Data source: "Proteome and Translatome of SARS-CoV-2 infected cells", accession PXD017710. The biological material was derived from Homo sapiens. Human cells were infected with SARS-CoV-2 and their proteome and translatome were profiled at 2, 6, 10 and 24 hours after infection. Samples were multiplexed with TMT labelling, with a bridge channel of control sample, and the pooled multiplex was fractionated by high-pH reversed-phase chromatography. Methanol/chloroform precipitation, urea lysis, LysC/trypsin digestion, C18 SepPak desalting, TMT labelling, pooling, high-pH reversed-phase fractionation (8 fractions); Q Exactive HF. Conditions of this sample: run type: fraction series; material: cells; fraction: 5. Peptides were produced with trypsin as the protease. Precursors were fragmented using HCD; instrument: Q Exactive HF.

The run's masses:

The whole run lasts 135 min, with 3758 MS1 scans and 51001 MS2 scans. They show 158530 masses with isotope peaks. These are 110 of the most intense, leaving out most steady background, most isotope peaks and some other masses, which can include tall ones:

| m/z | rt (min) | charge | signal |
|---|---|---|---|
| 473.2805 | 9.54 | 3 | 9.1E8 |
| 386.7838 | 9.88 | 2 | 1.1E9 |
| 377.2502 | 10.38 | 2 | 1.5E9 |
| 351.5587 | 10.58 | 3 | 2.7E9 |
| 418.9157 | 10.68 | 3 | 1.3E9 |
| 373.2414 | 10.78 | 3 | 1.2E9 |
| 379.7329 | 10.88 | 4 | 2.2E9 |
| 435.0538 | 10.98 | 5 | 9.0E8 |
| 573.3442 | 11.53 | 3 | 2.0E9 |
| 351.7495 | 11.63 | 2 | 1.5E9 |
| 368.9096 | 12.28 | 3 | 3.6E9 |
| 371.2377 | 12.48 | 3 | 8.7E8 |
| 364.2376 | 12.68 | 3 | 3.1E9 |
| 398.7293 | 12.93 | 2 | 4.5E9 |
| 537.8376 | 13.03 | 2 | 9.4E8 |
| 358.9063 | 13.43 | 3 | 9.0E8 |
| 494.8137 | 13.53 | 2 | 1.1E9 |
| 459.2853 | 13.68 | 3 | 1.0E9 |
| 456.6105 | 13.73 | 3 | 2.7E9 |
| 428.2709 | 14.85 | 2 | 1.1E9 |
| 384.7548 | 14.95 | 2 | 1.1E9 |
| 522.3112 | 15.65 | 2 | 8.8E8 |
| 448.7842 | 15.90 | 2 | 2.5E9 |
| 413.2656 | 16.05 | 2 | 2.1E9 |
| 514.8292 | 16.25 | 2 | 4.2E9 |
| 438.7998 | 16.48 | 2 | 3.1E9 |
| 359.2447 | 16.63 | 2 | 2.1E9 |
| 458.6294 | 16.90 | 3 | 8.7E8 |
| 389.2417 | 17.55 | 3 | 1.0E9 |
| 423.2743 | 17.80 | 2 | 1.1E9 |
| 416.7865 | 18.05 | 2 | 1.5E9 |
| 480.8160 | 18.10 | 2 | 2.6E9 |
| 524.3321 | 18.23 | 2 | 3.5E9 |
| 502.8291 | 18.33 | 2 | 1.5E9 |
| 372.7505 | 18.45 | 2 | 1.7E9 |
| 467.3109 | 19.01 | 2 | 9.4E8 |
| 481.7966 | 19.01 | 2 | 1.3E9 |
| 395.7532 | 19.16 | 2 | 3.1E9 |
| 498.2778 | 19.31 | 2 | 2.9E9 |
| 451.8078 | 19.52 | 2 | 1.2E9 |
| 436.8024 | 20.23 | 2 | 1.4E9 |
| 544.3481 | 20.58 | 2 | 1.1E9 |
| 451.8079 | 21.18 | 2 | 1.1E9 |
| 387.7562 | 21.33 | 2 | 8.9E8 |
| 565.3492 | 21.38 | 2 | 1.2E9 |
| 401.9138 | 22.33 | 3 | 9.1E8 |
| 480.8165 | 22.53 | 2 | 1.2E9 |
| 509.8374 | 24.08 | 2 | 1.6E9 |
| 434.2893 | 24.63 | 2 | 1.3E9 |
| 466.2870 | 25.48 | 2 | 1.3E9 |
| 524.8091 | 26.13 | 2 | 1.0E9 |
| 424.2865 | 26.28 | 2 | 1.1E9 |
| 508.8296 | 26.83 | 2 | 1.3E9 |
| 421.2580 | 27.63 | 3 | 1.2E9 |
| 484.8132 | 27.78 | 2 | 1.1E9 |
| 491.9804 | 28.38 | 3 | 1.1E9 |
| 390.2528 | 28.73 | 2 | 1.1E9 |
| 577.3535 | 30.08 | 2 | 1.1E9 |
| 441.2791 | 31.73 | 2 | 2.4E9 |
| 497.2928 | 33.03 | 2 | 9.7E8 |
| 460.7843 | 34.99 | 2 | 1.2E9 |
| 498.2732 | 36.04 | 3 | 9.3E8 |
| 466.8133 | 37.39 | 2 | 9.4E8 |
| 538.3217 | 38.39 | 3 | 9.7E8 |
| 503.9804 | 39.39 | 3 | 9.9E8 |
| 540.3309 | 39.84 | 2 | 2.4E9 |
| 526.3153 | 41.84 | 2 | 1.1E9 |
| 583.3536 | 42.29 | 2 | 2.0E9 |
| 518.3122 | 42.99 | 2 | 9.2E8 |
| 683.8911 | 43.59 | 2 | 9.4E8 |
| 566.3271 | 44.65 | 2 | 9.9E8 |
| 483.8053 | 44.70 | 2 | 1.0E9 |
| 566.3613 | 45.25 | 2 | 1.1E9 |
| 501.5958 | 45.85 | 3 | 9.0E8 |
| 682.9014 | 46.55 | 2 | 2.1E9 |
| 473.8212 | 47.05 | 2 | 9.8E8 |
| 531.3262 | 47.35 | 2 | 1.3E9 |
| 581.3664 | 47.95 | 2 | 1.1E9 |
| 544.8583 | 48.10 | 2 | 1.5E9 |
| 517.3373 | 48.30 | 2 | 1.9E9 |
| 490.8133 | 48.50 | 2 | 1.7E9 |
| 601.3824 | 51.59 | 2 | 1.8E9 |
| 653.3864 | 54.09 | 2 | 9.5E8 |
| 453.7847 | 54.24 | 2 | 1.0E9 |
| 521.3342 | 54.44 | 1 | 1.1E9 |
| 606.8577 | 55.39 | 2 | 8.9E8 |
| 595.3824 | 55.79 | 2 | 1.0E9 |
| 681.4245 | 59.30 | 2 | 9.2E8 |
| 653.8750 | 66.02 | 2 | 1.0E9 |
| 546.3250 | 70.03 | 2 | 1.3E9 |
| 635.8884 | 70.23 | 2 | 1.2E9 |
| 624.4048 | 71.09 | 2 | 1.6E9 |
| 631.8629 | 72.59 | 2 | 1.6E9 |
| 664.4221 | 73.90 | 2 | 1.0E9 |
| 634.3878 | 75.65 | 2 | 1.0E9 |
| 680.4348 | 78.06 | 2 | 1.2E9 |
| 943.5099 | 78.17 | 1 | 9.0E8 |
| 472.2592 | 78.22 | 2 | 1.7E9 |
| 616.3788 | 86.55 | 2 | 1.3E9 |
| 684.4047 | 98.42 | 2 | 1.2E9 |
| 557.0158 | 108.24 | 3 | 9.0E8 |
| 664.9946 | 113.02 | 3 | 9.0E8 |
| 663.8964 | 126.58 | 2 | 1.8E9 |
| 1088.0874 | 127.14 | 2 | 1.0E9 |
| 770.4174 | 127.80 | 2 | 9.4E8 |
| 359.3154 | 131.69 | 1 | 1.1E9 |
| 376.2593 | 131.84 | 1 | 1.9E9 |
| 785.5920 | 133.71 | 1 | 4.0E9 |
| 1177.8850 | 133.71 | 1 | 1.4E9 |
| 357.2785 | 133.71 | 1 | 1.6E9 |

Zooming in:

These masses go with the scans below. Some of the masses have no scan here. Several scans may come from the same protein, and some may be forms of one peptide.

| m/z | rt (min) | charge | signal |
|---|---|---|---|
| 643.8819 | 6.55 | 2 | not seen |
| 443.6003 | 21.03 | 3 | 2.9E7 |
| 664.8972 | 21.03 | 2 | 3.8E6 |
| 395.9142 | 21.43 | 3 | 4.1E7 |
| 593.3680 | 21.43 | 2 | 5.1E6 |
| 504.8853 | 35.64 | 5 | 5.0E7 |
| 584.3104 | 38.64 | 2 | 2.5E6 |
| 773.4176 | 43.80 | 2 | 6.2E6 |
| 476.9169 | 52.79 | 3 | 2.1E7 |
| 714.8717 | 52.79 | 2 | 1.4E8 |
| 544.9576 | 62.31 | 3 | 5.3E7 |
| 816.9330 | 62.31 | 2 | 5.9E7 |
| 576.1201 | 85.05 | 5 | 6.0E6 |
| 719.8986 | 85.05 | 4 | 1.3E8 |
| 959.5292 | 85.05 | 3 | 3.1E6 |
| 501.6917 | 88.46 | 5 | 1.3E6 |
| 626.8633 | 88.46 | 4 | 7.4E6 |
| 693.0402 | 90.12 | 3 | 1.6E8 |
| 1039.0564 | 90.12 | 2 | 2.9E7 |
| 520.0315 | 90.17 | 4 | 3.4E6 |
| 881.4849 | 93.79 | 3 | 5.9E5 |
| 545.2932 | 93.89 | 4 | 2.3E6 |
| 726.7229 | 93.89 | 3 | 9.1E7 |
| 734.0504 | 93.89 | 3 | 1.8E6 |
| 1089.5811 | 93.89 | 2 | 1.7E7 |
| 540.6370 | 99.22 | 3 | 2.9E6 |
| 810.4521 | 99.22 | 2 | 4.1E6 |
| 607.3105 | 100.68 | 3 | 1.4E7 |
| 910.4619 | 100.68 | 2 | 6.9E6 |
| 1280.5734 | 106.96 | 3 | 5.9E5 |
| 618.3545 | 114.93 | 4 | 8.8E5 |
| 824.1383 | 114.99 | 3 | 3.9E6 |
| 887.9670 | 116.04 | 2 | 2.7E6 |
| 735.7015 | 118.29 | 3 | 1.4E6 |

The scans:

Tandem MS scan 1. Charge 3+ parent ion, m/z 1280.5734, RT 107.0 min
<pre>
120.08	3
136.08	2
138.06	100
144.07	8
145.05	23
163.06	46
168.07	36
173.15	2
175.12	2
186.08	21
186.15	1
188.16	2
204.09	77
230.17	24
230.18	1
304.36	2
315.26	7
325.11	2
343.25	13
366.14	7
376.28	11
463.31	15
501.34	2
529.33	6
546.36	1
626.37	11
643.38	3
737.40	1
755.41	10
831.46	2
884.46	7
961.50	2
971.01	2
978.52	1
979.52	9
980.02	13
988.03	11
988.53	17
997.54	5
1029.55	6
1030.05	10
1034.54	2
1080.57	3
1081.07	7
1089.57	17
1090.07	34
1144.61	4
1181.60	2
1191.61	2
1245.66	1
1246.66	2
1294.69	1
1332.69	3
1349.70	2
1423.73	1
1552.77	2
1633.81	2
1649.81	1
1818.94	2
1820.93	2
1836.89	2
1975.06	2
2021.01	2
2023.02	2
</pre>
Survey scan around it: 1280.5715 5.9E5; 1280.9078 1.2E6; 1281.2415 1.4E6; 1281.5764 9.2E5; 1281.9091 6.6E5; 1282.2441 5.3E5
Ions assigned: 376.28 (y1), 463.31 (y2), 626.37 (y3), 755.41 (y4), 884.46 (y5), 997.54 (y6), 1144.61 (y7), 1245.66 (y8), 1332.69 (y9), 343.25 (b1), 529.33 (b2), 643.38 (b3), 831.46 (b5), 978.52 (b6), 1349.70 (b9), 737.40 (y4-H2O), 979.52 (y6-H2O), 961.50 (b6-NH3), 315.26 (a1), 501.34 (a2), 138.06 (ox HexNAc fragment), 144.07 (ox HexNAc fragment), 168.07 (ox HexNAc-2H2O), 186.08 (ox HexNAc-H2O), 204.09 (ox HexNAc), 366.14 (ox HexHexNAc), 988.03 (Y0^2), 1089.57 (Y1^2), 1975.06 (Y0), 120.08 (imm(F)), 136.08 (imm(Y)), 230.17 (whole tag), 988.53 (Y0^2 isotope), 1090.07 (Y1^2 isotope), 1246.66 (y8 isotope)
Interpretation: [TMT6plex]-LWN[Glycan:HexNAc2Hex9]STFLEEYSK[TMT6plex] (strong)

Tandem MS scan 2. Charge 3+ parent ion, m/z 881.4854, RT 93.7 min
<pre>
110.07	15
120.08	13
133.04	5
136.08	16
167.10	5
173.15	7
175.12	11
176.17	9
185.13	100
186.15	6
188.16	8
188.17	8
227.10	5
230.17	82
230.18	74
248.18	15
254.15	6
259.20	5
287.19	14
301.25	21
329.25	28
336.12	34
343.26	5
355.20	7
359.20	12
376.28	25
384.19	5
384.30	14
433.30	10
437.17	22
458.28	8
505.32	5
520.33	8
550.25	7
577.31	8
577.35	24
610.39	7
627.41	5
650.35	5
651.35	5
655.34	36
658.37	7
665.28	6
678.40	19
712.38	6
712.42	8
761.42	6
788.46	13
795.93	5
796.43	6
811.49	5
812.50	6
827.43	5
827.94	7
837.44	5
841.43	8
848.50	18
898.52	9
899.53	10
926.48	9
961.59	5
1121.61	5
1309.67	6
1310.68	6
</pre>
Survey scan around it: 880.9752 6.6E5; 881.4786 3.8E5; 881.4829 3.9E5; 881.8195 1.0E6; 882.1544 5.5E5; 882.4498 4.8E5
Ions assigned: 376.28 (y1), 433.30 (y2), 520.33 (y3), 577.35 (y4), 678.40 (y5), 848.50 (y7), 961.59 (y8), 1121.61 (y9), 287.19 (b1), 1309.67 (b10), 655.34 (b10^2), 761.42 (b12^2), 841.43 (b13^2), 926.48 (b15^2), 788.46 (b6-NH3), 259.20 (a1), 133.04 (imm(C(cam))), 136.08 (imm(Y)), 230.17 (whole tag), 1310.68 (b10 isotope)
Interpretation: [TMT6plex]-GPPPARPEYDLVC[Carbamidomethyl]IGLTGSGK[TMT6plex] (very strong)

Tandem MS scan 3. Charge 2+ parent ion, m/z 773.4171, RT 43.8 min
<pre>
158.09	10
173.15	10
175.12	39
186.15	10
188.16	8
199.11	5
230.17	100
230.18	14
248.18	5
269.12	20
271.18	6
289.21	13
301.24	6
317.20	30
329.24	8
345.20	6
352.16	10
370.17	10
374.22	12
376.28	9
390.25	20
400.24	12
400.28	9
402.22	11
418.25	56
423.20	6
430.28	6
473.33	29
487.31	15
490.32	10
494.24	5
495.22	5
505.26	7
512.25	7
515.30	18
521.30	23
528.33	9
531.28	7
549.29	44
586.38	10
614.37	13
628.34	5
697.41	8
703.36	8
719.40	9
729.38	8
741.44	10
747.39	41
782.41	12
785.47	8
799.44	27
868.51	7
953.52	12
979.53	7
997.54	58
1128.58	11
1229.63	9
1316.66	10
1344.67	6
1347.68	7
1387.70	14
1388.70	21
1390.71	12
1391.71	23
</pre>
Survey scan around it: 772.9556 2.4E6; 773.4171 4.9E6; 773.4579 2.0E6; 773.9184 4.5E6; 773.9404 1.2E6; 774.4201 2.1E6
Ions assigned: 175.12 (y1), 430.28 (y4), 799.44 (y8), 997.54 (y10), 1128.58 (y11), 1229.63 (y12), 317.20 (b1), 418.25 (b2), 549.29 (b3), 747.39 (b5), 158.09 (y1-NH3), 271.18 (y2-NH3), 782.41 (y8-NH3), 979.53 (y10-H2O), 400.24 (b2-H2O), 531.28 (b3-H2O), 729.38 (b5-H2O), 289.21 (a1), 390.25 (a2), 521.30 (a3), 719.40 (a5), 199.11 (internal PT), 269.12 (internal PGN), 370.17 (internal TPGN), 512.25 (internal PGNTAA), 230.17 (whole tag)
Interpretation: [TMT6plex]-STMPTPGNTAALR (very strong)

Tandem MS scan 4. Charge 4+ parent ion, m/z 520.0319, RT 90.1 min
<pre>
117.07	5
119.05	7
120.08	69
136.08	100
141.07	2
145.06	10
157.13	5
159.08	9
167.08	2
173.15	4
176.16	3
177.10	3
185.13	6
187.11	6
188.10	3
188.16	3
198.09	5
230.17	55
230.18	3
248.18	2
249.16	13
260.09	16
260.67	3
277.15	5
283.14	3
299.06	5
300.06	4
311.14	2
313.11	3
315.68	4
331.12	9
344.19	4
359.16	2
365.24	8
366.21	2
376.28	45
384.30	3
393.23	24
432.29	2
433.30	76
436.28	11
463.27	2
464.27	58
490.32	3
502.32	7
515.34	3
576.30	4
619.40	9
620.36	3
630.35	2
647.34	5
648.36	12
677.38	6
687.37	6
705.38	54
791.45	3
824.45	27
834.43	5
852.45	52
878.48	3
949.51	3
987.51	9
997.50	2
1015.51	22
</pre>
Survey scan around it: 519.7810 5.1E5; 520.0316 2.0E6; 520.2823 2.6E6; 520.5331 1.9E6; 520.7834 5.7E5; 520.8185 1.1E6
Ions assigned: 376.28 (y1), 433.30 (y2), 260.67 (y3^2), 619.40 (y4), 791.45 (y6), 878.48 (y7), 949.51 (y8), 393.23 (b1), 464.27 (b2), 648.36 (b4), 705.38 (b5), 852.45 (b6), 1015.51 (b7), 502.32 (y3-H2O), 630.35 (b4-H2O), 687.37 (b5-H2O), 834.43 (b6-H2O), 997.50 (b7-H2O), 365.24 (a1), 436.28 (a2), 620.36 (a4), 677.38 (a5), 824.45 (a6), 987.51 (a7), 117.07 (internal SG-CO), 141.07 (internal AS-H2O), 145.06 (internal SG), 157.13 (internal IA-CO), 159.08 (internal AS), 185.13 (internal IA), 187.11 (internal VS), 249.16 (internal YI-CO), 260.09 (internal SGD), 277.15 (internal YI), 283.14 (internal FY-CO), 311.14 (internal FY), 331.12 (internal ASGD), 359.16 (internal SGDV), 120.08 (imm(F)), 136.08 (imm(Y)), 230.17 (whole tag)
Interpretation: [TMT6plex]-YAPSGFYIASGDVSGK[TMT6plex] (very strong)

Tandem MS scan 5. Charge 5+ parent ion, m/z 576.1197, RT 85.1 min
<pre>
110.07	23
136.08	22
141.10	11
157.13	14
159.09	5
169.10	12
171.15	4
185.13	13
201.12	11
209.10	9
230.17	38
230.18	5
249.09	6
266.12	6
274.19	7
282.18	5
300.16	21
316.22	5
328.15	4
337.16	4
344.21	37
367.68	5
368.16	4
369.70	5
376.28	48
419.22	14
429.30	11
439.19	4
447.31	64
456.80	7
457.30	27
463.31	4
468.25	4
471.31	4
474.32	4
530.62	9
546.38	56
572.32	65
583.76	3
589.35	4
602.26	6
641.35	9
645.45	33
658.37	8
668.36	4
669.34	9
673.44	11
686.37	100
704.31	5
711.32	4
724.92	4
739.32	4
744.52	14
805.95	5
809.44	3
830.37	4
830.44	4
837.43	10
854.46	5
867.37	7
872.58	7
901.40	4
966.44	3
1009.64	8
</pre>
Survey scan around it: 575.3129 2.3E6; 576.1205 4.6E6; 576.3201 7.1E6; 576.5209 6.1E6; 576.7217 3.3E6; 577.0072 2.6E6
Ions assigned: 376.28 (y1), 447.31 (y2), 546.38 (y3), 645.45 (y4), 744.52 (y5), 872.58 (y6), 1009.64 (y7), 805.95 (y12^2), 344.21 (b1), 457.30 (b2), 572.32 (b3), 686.37 (b4), 854.46 (b6), 668.36 (b4-H2O), 669.34 (b4-NH3), 837.43 (b6-NH3), 316.22 (a1), 429.30 (a2), 658.37 (a4), 141.10 (internal PA-CO), 157.13 (internal AL-CO), 169.10 (internal PA), 185.13 (internal AL), 209.10 (internal HA), 266.12 (internal HQ), 282.18 (internal PAL), 300.16 (internal LAD), 337.16 (internal AHQ), 368.16 (internal TEH), 439.19 (internal TEHA), 468.25 (internal PALAD), 110.07 (imm(H)), 136.08 (imm(Y)), 230.17 (whole tag)
Interpretation: [TMT6plex]-NIDNPALADIYTEHAHQVVVAK[TMT6plex] (very strong)

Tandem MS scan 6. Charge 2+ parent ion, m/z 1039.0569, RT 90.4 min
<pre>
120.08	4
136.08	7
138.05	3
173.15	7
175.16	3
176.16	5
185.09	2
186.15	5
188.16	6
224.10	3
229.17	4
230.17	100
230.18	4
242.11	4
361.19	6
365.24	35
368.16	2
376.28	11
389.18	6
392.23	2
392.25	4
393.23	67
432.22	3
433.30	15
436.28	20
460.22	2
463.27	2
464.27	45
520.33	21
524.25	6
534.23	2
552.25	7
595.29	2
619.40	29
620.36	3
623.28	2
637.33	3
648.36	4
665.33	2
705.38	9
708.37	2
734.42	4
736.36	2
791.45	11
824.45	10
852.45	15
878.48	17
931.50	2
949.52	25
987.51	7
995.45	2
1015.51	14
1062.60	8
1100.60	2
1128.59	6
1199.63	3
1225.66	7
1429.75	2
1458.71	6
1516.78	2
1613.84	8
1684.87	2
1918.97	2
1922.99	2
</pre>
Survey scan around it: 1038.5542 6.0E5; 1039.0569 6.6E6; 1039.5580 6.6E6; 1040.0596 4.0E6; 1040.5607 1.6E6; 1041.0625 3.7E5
The same neutral mass as scan 4, in a different charge state and at about the same time. The peaks in common include scan 4's b6, b7, y1, y2, y4, y6, y7 and y8.
Ions assigned: 376.28 (y1), 433.30 (y2), 520.33 (y3), 619.40 (y4), 734.42 (y5), 791.45 (y6), 878.48 (y7), 949.52 (y8), 1062.60 (y9), 1225.66 (y10), 1429.75 (y12), 1516.78 (y13), 1613.84 (y14), 1684.87 (y15), 393.23 (b1), 464.27 (b2), 648.36 (b4), 705.38 (b5), 852.45 (b6), 1015.51 (b7), 1128.59 (b8), 1199.63 (b9), 1458.71 (b12), 931.50 (y8-H2O), 365.24 (a1), 436.28 (a2), 620.36 (a4), 824.45 (a6), 987.51 (a7), 1100.60 (a8), 185.09 (internal PS), 224.10 (internal PSG-H2O), 242.11 (internal PSG), 368.16 (internal GFY), 389.18 (internal PSGF), 552.25 (internal PSGFY), 665.33 (internal PSGFYI), 120.08 (imm(F)), 136.08 (imm(Y)), 230.17 (whole tag)
Interpretation: [TMT6plex]-YAPSGFYIASGDVSGK[TMT6plex] (very strong)

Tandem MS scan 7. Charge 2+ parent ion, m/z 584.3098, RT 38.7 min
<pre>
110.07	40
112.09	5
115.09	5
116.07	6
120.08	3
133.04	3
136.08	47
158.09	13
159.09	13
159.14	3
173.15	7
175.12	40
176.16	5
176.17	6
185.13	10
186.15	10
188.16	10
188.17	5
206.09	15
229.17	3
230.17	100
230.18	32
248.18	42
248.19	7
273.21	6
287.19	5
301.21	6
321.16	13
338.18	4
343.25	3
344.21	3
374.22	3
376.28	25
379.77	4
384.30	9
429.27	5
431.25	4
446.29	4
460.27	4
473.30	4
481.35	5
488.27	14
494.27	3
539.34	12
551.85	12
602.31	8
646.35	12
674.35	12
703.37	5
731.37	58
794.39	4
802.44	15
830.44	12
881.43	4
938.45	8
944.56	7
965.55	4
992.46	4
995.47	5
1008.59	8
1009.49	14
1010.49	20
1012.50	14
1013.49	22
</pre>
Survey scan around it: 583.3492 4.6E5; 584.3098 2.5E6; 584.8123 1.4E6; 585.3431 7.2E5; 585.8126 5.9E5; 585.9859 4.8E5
Ions assigned: 175.12 (y1), 338.18 (y2), 494.27 (y4), 794.39 (y7), 881.43 (y8), 287.19 (b1), 374.22 (b2), 431.25 (b3), 488.27 (b4), 674.35 (b5), 731.37 (b6), 830.44 (b7), 158.09 (y1-NH3), 321.16 (y2-NH3), 460.27 (a4), 646.35 (a5), 703.37 (a6), 802.44 (a7), 112.09 (imm(R-NH3)), 136.08 (imm(Y)), 159.09 (imm(W)), 230.17 (whole tag)
Interpretation: [TMT6plex]-GSGGWGVYR (very strong)

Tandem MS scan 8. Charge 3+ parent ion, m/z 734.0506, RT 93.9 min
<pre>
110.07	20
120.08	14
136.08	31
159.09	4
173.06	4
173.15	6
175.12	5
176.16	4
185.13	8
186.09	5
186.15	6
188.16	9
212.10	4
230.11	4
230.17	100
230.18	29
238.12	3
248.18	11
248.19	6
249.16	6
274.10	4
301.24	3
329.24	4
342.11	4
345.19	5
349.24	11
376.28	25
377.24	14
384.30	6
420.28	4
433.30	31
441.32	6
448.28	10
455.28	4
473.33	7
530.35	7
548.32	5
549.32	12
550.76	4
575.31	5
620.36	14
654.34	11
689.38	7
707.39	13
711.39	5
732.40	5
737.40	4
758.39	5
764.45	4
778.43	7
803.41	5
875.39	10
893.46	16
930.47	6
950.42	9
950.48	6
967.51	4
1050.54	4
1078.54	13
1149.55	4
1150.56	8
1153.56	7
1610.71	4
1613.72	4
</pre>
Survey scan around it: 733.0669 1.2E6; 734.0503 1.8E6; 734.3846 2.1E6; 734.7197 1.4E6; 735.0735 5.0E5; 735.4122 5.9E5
Ions assigned: no assignments
Interpretation: unassigned

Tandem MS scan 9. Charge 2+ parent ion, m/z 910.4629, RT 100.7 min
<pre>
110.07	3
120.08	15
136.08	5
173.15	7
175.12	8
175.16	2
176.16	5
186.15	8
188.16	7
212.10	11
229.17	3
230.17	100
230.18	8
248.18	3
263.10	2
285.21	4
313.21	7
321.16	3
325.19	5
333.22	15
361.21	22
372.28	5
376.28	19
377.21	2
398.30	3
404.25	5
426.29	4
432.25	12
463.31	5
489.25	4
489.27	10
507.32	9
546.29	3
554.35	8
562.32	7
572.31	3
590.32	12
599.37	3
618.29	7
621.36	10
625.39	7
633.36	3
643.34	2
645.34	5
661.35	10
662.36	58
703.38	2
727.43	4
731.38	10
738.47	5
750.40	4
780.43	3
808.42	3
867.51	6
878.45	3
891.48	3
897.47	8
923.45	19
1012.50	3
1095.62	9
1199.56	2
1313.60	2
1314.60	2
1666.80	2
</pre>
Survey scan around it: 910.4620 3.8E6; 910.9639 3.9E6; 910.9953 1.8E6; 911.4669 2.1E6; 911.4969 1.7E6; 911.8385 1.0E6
Ions assigned: 376.28 (y1), 507.32 (y2), 621.36 (y3), 750.40 (y4), 897.47 (y5), 1012.50 (y6), 361.21 (b1), 432.25 (b2), 489.27 (b3), 590.32 (b4), 661.35 (b5), 808.42 (b6), 923.45 (b7), 1199.56 (b9), 1313.60 (b10), 572.31 (b4-H2O), 643.34 (b5-H2O), 333.22 (a1), 404.25 (a2), 562.32 (a4), 633.36 (a5), 780.43 (a6), 120.08 (imm(F)), 230.17 (whole tag), 1314.60 (b10 isotope)
Interpretation: [TMT6plex]-MAGTAFDFENMK[TMT6plex] (very strong)

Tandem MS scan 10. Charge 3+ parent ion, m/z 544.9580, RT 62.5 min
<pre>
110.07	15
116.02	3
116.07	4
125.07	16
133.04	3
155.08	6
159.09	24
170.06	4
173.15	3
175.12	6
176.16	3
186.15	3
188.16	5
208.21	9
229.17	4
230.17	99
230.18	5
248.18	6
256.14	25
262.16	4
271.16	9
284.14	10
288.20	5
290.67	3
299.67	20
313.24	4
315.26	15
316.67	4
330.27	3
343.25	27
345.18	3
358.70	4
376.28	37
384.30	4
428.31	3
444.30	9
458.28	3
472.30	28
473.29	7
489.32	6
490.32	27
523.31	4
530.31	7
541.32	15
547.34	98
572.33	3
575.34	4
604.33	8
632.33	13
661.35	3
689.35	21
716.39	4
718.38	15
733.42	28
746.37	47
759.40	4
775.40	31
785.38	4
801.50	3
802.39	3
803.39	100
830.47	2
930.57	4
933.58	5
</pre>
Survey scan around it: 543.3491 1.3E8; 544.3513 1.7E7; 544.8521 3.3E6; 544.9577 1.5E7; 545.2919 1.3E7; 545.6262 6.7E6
Ions assigned: 376.28 (y1), 490.32 (y2), 547.34 (y3), 733.42 (y4), 830.47 (y5), 343.25 (b1), 472.30 (b2), 632.33 (b3), 689.35 (b4), 746.37 (b5), 803.39 (b6), 473.29 (y2-NH3), 530.31 (y3-NH3), 716.39 (y4-NH3), 358.70 (y4-NH3^2), 785.38 (b6-H2O), 315.26 (a1), 444.30 (a2), 604.33 (a3), 661.35 (a4), 718.38 (a5), 775.40 (a6), 155.08 (internal GP), 256.14 (internal PW-CO), 284.14 (internal PW), 133.04 (imm(C(cam))), 159.09 (imm(W)), 230.17 (whole tag)
Interpretation: [TMT6plex]-LEC[Carbamidomethyl]GGGPWGNK[TMT6plex] (very strong)

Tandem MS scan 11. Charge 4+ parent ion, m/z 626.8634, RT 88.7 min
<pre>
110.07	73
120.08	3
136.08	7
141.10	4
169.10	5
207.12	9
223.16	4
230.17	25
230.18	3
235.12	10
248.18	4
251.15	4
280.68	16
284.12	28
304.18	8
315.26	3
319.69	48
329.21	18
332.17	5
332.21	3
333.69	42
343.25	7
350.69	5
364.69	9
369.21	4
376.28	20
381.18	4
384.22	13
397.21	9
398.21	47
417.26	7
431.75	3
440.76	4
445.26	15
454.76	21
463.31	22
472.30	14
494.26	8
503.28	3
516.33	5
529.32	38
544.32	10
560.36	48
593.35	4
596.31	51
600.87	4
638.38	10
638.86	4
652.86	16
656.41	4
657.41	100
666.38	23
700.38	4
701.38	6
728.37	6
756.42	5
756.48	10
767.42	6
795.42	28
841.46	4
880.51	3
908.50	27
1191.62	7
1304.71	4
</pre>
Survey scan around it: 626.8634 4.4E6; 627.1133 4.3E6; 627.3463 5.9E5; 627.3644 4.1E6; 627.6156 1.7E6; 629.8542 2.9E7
Ions assigned: 376.28 (y1), 463.31 (y2), 560.36 (y3), 280.68 (y3^2), 657.41 (y4), 329.21 (y4^2), 756.48 (y5), 600.87 (y9^2), 343.25 (b1), 472.30 (b2), 529.32 (b3), 666.38 (b4), 333.69 (b4^2), 795.42 (b5), 398.21 (b5^2), 908.50 (b6), 454.76 (b6^2), 503.28 (b7^2), 1191.62 (b9), 596.31 (b9^2), 1304.71 (b10), 652.86 (b10^2), 701.38 (b11^2), 223.16 (y2-H2O^2), 315.26 (a1), 638.38 (a4), 767.42 (a5), 880.51 (a6), 141.10 (internal PA-CO), 169.10 (internal PA), 207.12 (internal PH-CO), 235.12 (internal PH), 251.15 (internal HL), 284.12 (internal PAD), 332.17 (internal PPH), 397.21 (internal LPAD), 445.26 (internal LPPH), 494.26 (internal PADLP), 544.32 (internal PPHLV), 110.07 (imm(H)), 230.17 (whole tag)
Interpretation: [TMT6plex]-LEGHELPADLPPHLVPPSK[TMT6plex] (very strong)

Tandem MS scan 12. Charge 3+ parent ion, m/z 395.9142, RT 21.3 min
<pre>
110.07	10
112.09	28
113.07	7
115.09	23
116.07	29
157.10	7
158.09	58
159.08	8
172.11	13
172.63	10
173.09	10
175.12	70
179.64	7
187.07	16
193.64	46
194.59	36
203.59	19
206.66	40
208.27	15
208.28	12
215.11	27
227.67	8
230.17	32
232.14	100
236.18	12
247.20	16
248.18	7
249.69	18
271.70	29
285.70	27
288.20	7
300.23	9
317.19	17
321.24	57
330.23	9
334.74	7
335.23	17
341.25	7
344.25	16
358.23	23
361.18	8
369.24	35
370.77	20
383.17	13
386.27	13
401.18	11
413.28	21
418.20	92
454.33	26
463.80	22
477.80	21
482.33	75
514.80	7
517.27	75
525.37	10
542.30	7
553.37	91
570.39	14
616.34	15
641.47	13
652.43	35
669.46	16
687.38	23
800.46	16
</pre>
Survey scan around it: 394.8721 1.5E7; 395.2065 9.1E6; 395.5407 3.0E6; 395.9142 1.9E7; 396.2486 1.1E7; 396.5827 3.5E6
Ions assigned: 175.12 (y1), 232.14 (y2), 361.18 (y3), 418.20 (y4), 517.27 (y5), 616.34 (y6), 687.38 (y7), 800.46 (y8), 386.27 (b1), 193.64 (b1^2), 570.39 (b3), 285.70 (b3^2), 669.46 (b4), 335.23 (b4^2), 413.28 (b6^2), 477.80 (b7^2), 158.09 (y1-NH3), 215.11 (y2-NH3), 401.18 (y4-NH3), 482.33 (b2-NH3), 553.37 (b3-NH3), 652.43 (b4-NH3), 641.47 (a4), 157.10 (internal VG), 159.08 (internal GE-CO), 187.07 (internal GE), 112.09 (imm(R-NH3)), 230.17 (whole tag)
Interpretation: [TMT6plex]-RIAVVGEGR (very strong)

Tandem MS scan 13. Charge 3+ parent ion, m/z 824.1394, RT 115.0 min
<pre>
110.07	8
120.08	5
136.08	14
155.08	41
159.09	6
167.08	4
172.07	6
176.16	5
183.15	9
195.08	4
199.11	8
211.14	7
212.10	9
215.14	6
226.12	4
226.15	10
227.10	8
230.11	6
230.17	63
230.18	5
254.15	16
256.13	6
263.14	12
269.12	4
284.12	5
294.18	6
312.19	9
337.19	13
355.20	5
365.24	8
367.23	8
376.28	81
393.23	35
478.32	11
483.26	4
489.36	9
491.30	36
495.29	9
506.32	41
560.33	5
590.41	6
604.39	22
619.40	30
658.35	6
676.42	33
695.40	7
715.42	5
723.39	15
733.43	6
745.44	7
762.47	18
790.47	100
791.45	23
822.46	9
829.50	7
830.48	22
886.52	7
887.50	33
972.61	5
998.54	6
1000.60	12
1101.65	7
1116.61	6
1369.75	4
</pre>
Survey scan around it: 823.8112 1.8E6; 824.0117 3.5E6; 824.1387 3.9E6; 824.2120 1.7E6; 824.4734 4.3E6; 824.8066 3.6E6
Ions assigned: 376.28 (y1), 491.30 (y2), 604.39 (y3), 733.43 (y4), 830.48 (y5), 1116.61 (y8), 1369.75 (y11), 393.23 (b1), 506.32 (b2), 619.40 (b3), 676.42 (b4), 790.47 (b5), 1000.60 (b7), 1101.65 (b8), 294.18 (y3-NH3^2), 715.42 (y4-H2O), 998.54 (y7-NH3), 365.24 (a1), 478.32 (a2), 762.47 (a5), 972.61 (a7), 155.08 (internal PG), 172.07 (internal GN), 183.15 (internal PL-CO), 199.11 (internal TP), 211.14 (internal PL), 212.10 (internal NP), 215.14 (internal LT), 227.10 (internal PQ[Deamidated]), 230.11 (internal TQ), 254.15 (internal PGV), 256.13 (internal TPG), 269.12 (internal GNP), 284.12 (internal GPQ[Deamidated]), 312.19 (internal PLT), 355.20 (internal TPGV), 483.26 (internal PGVTQ), 136.08 (imm(Y)), 230.17 (whole tag)
Interpretation: [TMT6plex]-YILGNPLTPGVTQGPQ[Deamidated]IDK[TMT6plex] (very strong)

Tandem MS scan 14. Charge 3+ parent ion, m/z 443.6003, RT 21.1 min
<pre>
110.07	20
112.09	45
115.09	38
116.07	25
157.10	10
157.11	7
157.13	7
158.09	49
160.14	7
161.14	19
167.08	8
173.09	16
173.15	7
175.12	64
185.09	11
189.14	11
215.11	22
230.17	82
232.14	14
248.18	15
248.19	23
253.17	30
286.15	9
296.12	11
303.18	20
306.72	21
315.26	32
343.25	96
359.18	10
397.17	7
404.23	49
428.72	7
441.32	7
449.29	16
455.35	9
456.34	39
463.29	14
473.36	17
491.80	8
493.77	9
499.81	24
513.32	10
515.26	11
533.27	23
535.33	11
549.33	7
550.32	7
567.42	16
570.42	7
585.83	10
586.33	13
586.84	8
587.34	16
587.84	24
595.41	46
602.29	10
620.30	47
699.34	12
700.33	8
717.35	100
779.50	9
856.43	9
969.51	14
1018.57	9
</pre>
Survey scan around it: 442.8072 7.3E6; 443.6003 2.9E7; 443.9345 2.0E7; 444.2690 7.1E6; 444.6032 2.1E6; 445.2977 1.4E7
Ions assigned: 175.12 (y1), 232.14 (y2), 303.18 (y3), 404.23 (y4), 533.27 (y5), 620.30 (y6), 717.35 (y7), 359.18 (y7^2), 493.77 (y9^2), 343.25 (b1), 456.34 (b2), 306.72 (b3^2), 463.29 (b6^2), 549.33 (b8^2), 157.11 (y1-H2O), 158.09 (y1-NH3), 215.11 (y2-NH3), 286.15 (y3-NH3), 515.26 (y5-H2O), 602.29 (y6-H2O), 699.34 (y7-H2O), 700.33 (y7-NH3), 856.43 (y8-NH3), 428.72 (y8-NH3^2), 969.51 (y9-NH3), 595.41 (b3-NH3), 779.50 (b5-NH3), 315.26 (a1), 157.10 (internal PS-CO), 167.08 (internal PS-H2O), 173.09 (internal TA), 185.09 (internal PS), 112.09 (imm(R-NH3)), 230.17 (whole tag)
Interpretation: [TMT6plex]-IIRPSETAGR (very strong)

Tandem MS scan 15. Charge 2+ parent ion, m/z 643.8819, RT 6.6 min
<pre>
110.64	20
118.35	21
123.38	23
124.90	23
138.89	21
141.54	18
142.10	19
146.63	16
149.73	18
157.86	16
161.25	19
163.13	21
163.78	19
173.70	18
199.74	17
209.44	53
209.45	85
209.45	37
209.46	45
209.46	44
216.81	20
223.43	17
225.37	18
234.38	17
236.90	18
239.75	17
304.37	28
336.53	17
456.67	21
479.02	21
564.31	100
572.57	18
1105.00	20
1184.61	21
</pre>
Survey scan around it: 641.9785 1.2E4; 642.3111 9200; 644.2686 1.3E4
Ions assigned: no assignments
Interpretation: unassigned

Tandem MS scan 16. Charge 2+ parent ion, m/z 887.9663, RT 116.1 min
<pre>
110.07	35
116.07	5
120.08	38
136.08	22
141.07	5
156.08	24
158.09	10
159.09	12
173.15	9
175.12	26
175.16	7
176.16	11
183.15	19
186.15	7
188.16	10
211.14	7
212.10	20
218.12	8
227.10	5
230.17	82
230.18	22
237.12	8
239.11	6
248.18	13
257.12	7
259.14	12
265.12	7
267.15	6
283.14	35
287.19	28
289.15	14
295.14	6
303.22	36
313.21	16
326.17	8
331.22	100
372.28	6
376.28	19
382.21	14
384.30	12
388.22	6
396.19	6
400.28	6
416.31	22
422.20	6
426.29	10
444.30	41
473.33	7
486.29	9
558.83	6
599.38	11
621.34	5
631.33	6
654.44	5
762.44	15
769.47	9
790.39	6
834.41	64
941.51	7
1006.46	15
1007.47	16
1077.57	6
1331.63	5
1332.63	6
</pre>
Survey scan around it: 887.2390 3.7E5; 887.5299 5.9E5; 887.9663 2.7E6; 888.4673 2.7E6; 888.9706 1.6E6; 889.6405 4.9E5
Ions assigned: 175.12 (y1), 834.41 (y6), 1006.46 (y8), 1331.63 (y11), 331.22 (b1), 444.30 (b2), 654.44 (b4), 769.47 (b5), 941.51 (b7), 158.09 (y1-NH3), 259.14 (y2-NH3), 422.20 (y3-NH3), 426.29 (b2-H2O), 303.22 (a1), 416.31 (a2), 183.15 (internal IP-CO), 211.14 (internal IP), 237.12 (internal TY-CO), 265.12 (internal TY), 267.15 (internal FF-CO), 295.14 (internal FF), 326.17 (internal PID), 396.19 (internal FFT), 120.08 (imm(F)), 136.08 (imm(Y)), 230.17 (whole tag), 1007.47 (y8 isotope), 1332.63 (y11 isotope)
Interpretation: [TMT6plex]-TIPIDGN[Deamidated]FFTYTR (very strong)

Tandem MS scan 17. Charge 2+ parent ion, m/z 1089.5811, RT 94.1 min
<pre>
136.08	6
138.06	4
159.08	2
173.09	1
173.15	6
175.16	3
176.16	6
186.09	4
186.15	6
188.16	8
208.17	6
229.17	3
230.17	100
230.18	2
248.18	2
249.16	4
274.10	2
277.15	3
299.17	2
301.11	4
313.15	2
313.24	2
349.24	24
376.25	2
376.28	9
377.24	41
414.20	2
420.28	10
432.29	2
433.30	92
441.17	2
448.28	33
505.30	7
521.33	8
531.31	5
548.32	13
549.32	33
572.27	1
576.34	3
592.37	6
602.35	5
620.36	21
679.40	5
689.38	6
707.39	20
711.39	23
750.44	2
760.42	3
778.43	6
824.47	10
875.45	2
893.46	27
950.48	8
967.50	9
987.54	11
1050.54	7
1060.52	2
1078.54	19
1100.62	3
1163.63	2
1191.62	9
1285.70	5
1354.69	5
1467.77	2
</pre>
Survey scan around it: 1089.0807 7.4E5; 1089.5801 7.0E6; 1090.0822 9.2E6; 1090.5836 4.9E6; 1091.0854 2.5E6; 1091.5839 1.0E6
Ions assigned: 376.28 (y1), 433.30 (y2), 548.32 (y3), 711.39 (y4), 824.47 (y5), 987.54 (y6), 1100.62 (y7), 1285.70 (y9), 377.24 (b1), 448.28 (b2), 549.32 (b3), 620.36 (b4), 707.39 (b5), 778.43 (b6), 893.46 (b7), 950.48 (b8), 1078.54 (b9), 1191.62 (b10), 1354.69 (b11), 1467.77 (b12), 531.31 (b3-H2O), 602.35 (b4-H2O), 689.38 (b5-H2O), 760.42 (b6-H2O), 875.45 (b7-H2O), 1060.52 (b9-H2O), 349.24 (a1), 420.28 (a2), 521.33 (a3), 592.37 (a4), 679.40 (a5), 750.44 (a6), 1050.54 (a9), 1163.63 (a10), 159.08 (internal AS), 173.09 (internal AT), 186.09 (internal GQ), 249.16 (internal IY-CO), 274.10 (internal SAD), 277.15 (internal IY), 299.17 (internal GQI), 301.11 (internal DGQ), 414.20 (internal DGQI), 136.08 (imm(Y)), 230.17 (whole tag)
Interpretation: [TMT6plex]-FATASADGQIYIYDGK[TMT6plex] (very strong)

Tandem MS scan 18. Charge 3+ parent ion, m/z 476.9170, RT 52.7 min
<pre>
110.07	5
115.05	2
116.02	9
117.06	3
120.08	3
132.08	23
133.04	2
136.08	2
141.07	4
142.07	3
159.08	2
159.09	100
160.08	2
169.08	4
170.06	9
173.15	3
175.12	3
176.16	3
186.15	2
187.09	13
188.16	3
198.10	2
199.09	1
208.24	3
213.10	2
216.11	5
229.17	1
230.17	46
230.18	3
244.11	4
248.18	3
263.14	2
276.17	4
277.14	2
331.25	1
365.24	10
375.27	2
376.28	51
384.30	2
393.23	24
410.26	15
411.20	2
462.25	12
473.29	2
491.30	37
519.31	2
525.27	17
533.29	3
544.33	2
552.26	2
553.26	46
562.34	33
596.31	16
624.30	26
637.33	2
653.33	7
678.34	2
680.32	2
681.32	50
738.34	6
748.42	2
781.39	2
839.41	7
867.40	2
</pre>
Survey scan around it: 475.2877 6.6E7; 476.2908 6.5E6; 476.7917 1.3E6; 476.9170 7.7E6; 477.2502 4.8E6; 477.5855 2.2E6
Ions assigned: 376.28 (y1), 491.30 (y2), 562.34 (y3), 748.42 (y4), 393.23 (b1), 553.26 (b2), 624.30 (b3), 681.32 (b4), 867.40 (b5), 473.29 (y2-H2O), 544.33 (y3-H2O), 365.24 (a1), 525.27 (a2), 596.31 (a3), 653.33 (a4), 839.41 (a5), 216.11 (internal GW-CO), 244.11 (internal GW), 133.04 (imm(C(cam))), 136.08 (imm(Y)), 159.09 (imm(W)), 230.17 (whole tag)
Interpretation: [TMT6plex]-YC[Carbamidomethyl]AGWADK[TMT6plex] (very strong)

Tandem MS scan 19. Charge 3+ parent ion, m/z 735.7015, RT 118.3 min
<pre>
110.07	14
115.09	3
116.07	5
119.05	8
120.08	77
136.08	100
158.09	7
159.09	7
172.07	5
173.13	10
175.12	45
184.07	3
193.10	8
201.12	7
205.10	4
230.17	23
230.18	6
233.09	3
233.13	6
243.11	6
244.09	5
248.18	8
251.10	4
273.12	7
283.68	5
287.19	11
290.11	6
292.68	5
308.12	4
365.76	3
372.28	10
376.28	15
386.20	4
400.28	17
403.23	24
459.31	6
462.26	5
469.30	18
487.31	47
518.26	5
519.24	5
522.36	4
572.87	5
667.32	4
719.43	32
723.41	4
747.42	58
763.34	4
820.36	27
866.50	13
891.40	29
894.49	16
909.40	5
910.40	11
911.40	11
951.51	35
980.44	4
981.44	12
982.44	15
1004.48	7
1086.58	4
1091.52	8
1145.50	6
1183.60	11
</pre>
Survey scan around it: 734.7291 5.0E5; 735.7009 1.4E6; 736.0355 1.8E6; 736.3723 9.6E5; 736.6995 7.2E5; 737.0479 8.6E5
Ions assigned: 175.12 (y1), 403.23 (y3), 518.26 (y4), 763.34 (y6), 820.36 (y7), 891.40 (y8), 1004.48 (y9), 1091.52 (y10), 287.19 (b1), 400.28 (b2), 487.31 (b3), 747.42 (b5), 894.49 (b6), 951.51 (b7), 158.09 (y1-NH3), 273.12 (y2-NH3), 386.20 (y3-NH3), 469.30 (b3-H2O), 1183.60 (b9-H2O), 372.28 (a2), 459.31 (a3), 719.43 (a5), 866.50 (a6), 172.07 (internal GN), 173.13 (internal IS-CO), 201.12 (internal IS), 205.10 (internal FG), 233.09 (internal YS-H2O), 243.11 (internal AGN), 251.10 (internal YS), 290.11 (internal GYS-H2O), 308.12 (internal GYS), 120.08 (imm(F)), 136.08 (imm(Y)), 230.17 (whole tag)
Interpretation: [TMT6plex]-GISPYFGYSIAGNMDLDR (very strong)

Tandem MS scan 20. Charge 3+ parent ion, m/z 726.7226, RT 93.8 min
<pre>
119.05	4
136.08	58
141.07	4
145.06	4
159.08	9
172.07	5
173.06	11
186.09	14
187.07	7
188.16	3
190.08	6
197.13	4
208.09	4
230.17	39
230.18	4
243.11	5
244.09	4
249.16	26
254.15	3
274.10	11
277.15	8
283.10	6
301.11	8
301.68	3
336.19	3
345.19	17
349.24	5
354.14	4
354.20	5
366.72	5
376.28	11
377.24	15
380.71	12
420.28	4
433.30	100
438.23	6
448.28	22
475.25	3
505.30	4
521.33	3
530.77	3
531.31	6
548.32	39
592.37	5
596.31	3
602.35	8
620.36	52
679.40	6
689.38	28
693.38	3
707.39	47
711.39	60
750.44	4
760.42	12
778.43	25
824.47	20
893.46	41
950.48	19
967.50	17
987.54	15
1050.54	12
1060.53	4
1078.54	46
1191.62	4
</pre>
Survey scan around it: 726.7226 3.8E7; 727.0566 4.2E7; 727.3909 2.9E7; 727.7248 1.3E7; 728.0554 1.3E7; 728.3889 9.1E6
Same neutral mass as scan 17, at another charge and at about the same time. The peaks in common include that scan's b9, b10, y1, y2, y3, y4, y5 and y6.
Ions assigned: 376.28 (y1), 433.30 (y2), 548.32 (y3), 711.39 (y4), 824.47 (y5), 987.54 (y6), 377.24 (b1), 448.28 (b2), 620.36 (b4), 707.39 (b5), 778.43 (b6), 893.46 (b7), 950.48 (b8), 1078.54 (b9), 1191.62 (b10), 693.38 (y4-H2O), 531.31 (b3-H2O), 602.35 (b4-H2O), 689.38 (b5-H2O), 760.42 (b6-H2O), 1060.53 (b9-H2O), 349.24 (a1), 420.28 (a2), 521.33 (a3), 592.37 (a4), 679.40 (a5), 750.44 (a6), 1050.54 (a9), 141.07 (internal AS-H2O), 145.06 (internal DG-CO), 159.08 (internal AS), 173.06 (internal DG), 186.09 (internal GQ), 187.07 (internal AD), 244.09 (internal ADG), 249.16 (internal IY-CO), 274.10 (internal SAD), 277.15 (internal IY), 301.11 (internal DGQ), 136.08 (imm(Y)), 230.17 (whole tag)
Interpretation: [TMT6plex]-FATASADGQIYIYDGK[TMT6plex] (very strong)

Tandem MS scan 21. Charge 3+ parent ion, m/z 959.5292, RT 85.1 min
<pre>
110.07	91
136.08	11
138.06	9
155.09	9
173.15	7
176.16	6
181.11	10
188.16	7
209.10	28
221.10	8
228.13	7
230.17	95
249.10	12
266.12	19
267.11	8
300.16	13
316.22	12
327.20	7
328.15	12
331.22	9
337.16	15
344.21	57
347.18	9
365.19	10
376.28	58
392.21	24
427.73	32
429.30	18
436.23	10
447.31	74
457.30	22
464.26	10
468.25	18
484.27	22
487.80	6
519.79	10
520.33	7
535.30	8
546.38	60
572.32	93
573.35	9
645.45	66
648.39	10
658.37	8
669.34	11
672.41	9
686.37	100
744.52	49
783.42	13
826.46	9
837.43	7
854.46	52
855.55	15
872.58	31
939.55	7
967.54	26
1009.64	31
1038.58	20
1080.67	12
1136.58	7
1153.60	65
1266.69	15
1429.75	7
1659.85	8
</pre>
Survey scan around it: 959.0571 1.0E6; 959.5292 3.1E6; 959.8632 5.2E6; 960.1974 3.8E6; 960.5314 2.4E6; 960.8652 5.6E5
Same neutral mass as scan 5, at another charge and at about the same time. The peaks in common include that scan's b6, y1, y2, y3, y4, y5, y6 and y7.
Ions assigned: 376.28 (y1), 447.31 (y2), 546.38 (y3), 645.45 (y4), 744.52 (y5), 872.58 (y6), 1009.64 (y7), 1080.67 (y8), 344.21 (b1), 457.30 (b2), 572.32 (b3), 686.37 (b4), 783.42 (b5), 854.46 (b6), 967.54 (b7), 1038.58 (b8), 1153.60 (b9), 1266.69 (b10), 1429.75 (b11), 1659.85 (b13), 855.55 (y6-NH3), 669.34 (b4-NH3), 837.43 (b6-NH3), 1136.58 (b9-NH3), 316.22 (a1), 429.30 (a2), 658.37 (a4), 826.46 (a6), 939.55 (a7), 181.11 (internal HA-CO), 209.10 (internal HA), 228.13 (internal QV), 249.10 (internal EH-H2O), 266.12 (internal HQ), 267.11 (internal EH), 300.16 (internal LAD), 327.20 (internal QVV), 337.16 (internal AHQ), 365.19 (internal HQV), 436.23 (internal AHQV), 464.26 (internal HQVV), 468.25 (internal PALAD), 110.07 (imm(H)), 136.08 (imm(Y)), 230.17 (whole tag)
Interpretation: [TMT6plex]-NIDNPALADIYTEHAHQVVVAK[TMT6plex] (very strong)

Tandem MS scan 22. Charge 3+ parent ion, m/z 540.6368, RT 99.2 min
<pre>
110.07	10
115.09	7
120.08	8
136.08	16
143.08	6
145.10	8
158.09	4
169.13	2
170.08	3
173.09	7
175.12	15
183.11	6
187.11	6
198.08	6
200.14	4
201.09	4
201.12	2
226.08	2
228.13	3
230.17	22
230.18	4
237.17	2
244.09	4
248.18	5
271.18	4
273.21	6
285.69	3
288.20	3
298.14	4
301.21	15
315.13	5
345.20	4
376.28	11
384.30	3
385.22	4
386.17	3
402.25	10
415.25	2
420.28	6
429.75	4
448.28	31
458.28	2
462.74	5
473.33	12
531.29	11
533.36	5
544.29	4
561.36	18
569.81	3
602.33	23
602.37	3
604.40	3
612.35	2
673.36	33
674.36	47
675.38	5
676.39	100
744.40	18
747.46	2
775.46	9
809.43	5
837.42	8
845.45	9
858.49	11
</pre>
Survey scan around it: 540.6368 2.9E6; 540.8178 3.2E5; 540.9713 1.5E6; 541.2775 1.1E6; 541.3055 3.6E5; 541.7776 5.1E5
Ions assigned: 175.12 (y1), 288.20 (y2), 402.25 (y3), 531.29 (y4), 602.33 (y5), 673.36 (y6), 744.40 (y7), 845.45 (y8), 301.21 (b1), 448.28 (b2), 561.36 (b3), 676.39 (b4), 775.46 (b5), 158.09 (y1-NH3), 271.18 (y2-NH3), 385.22 (y3-NH3), 858.49 (b6-H2O), 273.21 (a1), 420.28 (a2), 533.36 (a3), 747.46 (a5), 115.09 (internal AA-CO), 143.08 (internal AA), 145.10 (internal TA-CO), 173.09 (internal TA), 183.11 (internal VT-H2O), 200.14 (internal NI-CO), 201.09 (internal AE), 201.12 (internal VT), 226.08 (internal EN-H2O), 228.13 (internal NI), 244.09 (internal EN), 315.13 (internal AEN), 386.17 (internal AAEN), 120.08 (imm(F)), 230.17 (whole tag)
Interpretation: [TMT6plex]-AFIDVTAAAENIR (very strong)

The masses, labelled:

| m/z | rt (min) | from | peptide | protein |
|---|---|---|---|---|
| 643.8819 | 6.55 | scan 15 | unknown | - |
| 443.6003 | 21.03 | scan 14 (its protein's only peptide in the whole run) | [TMT6plex]-IIRPSETAGR | POLR2E (rests on one peptide) |
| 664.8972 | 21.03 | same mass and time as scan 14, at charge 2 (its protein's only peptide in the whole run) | [TMT6plex]-IIRPSETAGR | POLR2E (rests on one peptide) |
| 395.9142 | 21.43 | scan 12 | [TMT6plex]-RIAVVGEGR | WDR1 |
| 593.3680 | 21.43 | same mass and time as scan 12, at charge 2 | [TMT6plex]-RIAVVGEGR | WDR1 |
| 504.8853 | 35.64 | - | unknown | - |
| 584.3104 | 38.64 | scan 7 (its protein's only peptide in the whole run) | [TMT6plex]-GSGGWGVYR | ARHGEF17 (rests on one peptide) |
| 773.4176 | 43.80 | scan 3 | [TMT6plex]-STMPTPGNTAALR | COG5 |
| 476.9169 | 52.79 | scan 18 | [TMT6plex]-YC[Carbamidomethyl]AGWADK[TMT6plex] | ALDH1A1 |
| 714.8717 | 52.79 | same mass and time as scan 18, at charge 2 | [TMT6plex]-YC[Carbamidomethyl]AGWADK[TMT6plex] | ALDH1A1 |
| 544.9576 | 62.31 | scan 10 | [TMT6plex]-LEC[Carbamidomethyl]GGGPWGNK[TMT6plex] | ALDH1A1 |
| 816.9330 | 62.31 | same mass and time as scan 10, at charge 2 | [TMT6plex]-LEC[Carbamidomethyl]GGGPWGNK[TMT6plex] | ALDH1A1 |
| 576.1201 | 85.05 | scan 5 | [TMT6plex]-NIDNPALADIYTEHAHQVVVAK[TMT6plex] | WDR1 |
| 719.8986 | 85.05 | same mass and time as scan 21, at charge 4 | [TMT6plex]-NIDNPALADIYTEHAHQVVVAK[TMT6plex] | WDR1 |
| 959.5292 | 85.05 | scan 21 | [TMT6plex]-NIDNPALADIYTEHAHQVVVAK[TMT6plex] | WDR1 |
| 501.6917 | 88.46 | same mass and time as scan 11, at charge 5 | [TMT6plex]-LEGHELPADLPPHLVPPSK[TMT6plex] | EHD1 |
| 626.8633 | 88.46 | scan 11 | [TMT6plex]-LEGHELPADLPPHLVPPSK[TMT6plex] | EHD1 |
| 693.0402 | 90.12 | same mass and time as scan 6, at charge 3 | [TMT6plex]-YAPSGFYIASGDVSGK[TMT6plex] | WDR1 |
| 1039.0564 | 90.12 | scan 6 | [TMT6plex]-YAPSGFYIASGDVSGK[TMT6plex] | WDR1 |
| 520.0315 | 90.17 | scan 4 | [TMT6plex]-YAPSGFYIASGDVSGK[TMT6plex] | WDR1 |
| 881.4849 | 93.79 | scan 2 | [TMT6plex]-GPPPARPEYDLVC[Carbamidomethyl]IGLTGSGK[TMT6plex] | ARL15 |
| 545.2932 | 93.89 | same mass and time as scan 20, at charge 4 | [TMT6plex]-FATASADGQIYIYDGK[TMT6plex] | WDR1 |
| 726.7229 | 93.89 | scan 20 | [TMT6plex]-FATASADGQIYIYDGK[TMT6plex] | WDR1 |
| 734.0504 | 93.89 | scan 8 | unknown | - |
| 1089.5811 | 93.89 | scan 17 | [TMT6plex]-FATASADGQIYIYDGK[TMT6plex] | WDR1 |
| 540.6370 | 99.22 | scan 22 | [TMT6plex]-AFIDVTAAAENIR | ITGA6 |
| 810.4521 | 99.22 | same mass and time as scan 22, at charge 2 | [TMT6plex]-AFIDVTAAAENIR | ITGA6 |
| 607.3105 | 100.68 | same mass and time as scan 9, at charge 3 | [TMT6plex]-MAGTAFDFENMK[TMT6plex] | GDI1 |
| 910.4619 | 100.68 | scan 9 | [TMT6plex]-MAGTAFDFENMK[TMT6plex] | GDI1 |
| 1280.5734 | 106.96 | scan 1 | [TMT6plex]-LWN[Glycan:HexNAc2Hex9]STFLEEYSK[TMT6plex] | ITGA6 |
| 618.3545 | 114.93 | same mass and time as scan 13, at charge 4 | [TMT6plex]-YILGNPLTPGVTQGPQ[Deamidated]IDK[TMT6plex] | ALDH1A1 |
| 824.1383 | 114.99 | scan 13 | [TMT6plex]-YILGNPLTPGVTQGPQ[Deamidated]IDK[TMT6plex] | ALDH1A1 |
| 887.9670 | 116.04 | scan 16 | [TMT6plex]-TIPIDGN[Deamidated]FFTYTR | ALDH1A1 |
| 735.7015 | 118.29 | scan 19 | [TMT6plex]-GISPYFGYSIAGNMDLDR | ITGA6 |

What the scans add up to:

- Scans 1, 19 and 22: 3 peptides of Integrin alpha-6 (ITGA6, P23229). These scans cover residues 466-483, 995-1006 and 1016-1028 of its 1130 residues.
- Scans 4, 5, 6, 12, 17, 20 and 21: 4 peptides of WD repeat-containing protein 1 (WDR1, O75083). These scans cover residues 44-81, 116-124 and 204-219 of its 606 residues.
- Scans 10, 13, 16 and 18: 4 peptides of Aldehyde dehydrogenase 1A1 (ALDH1A1, P00352). These scans cover residues 132-139, 144-156, 330-348 and 368-378 of its 501 residues.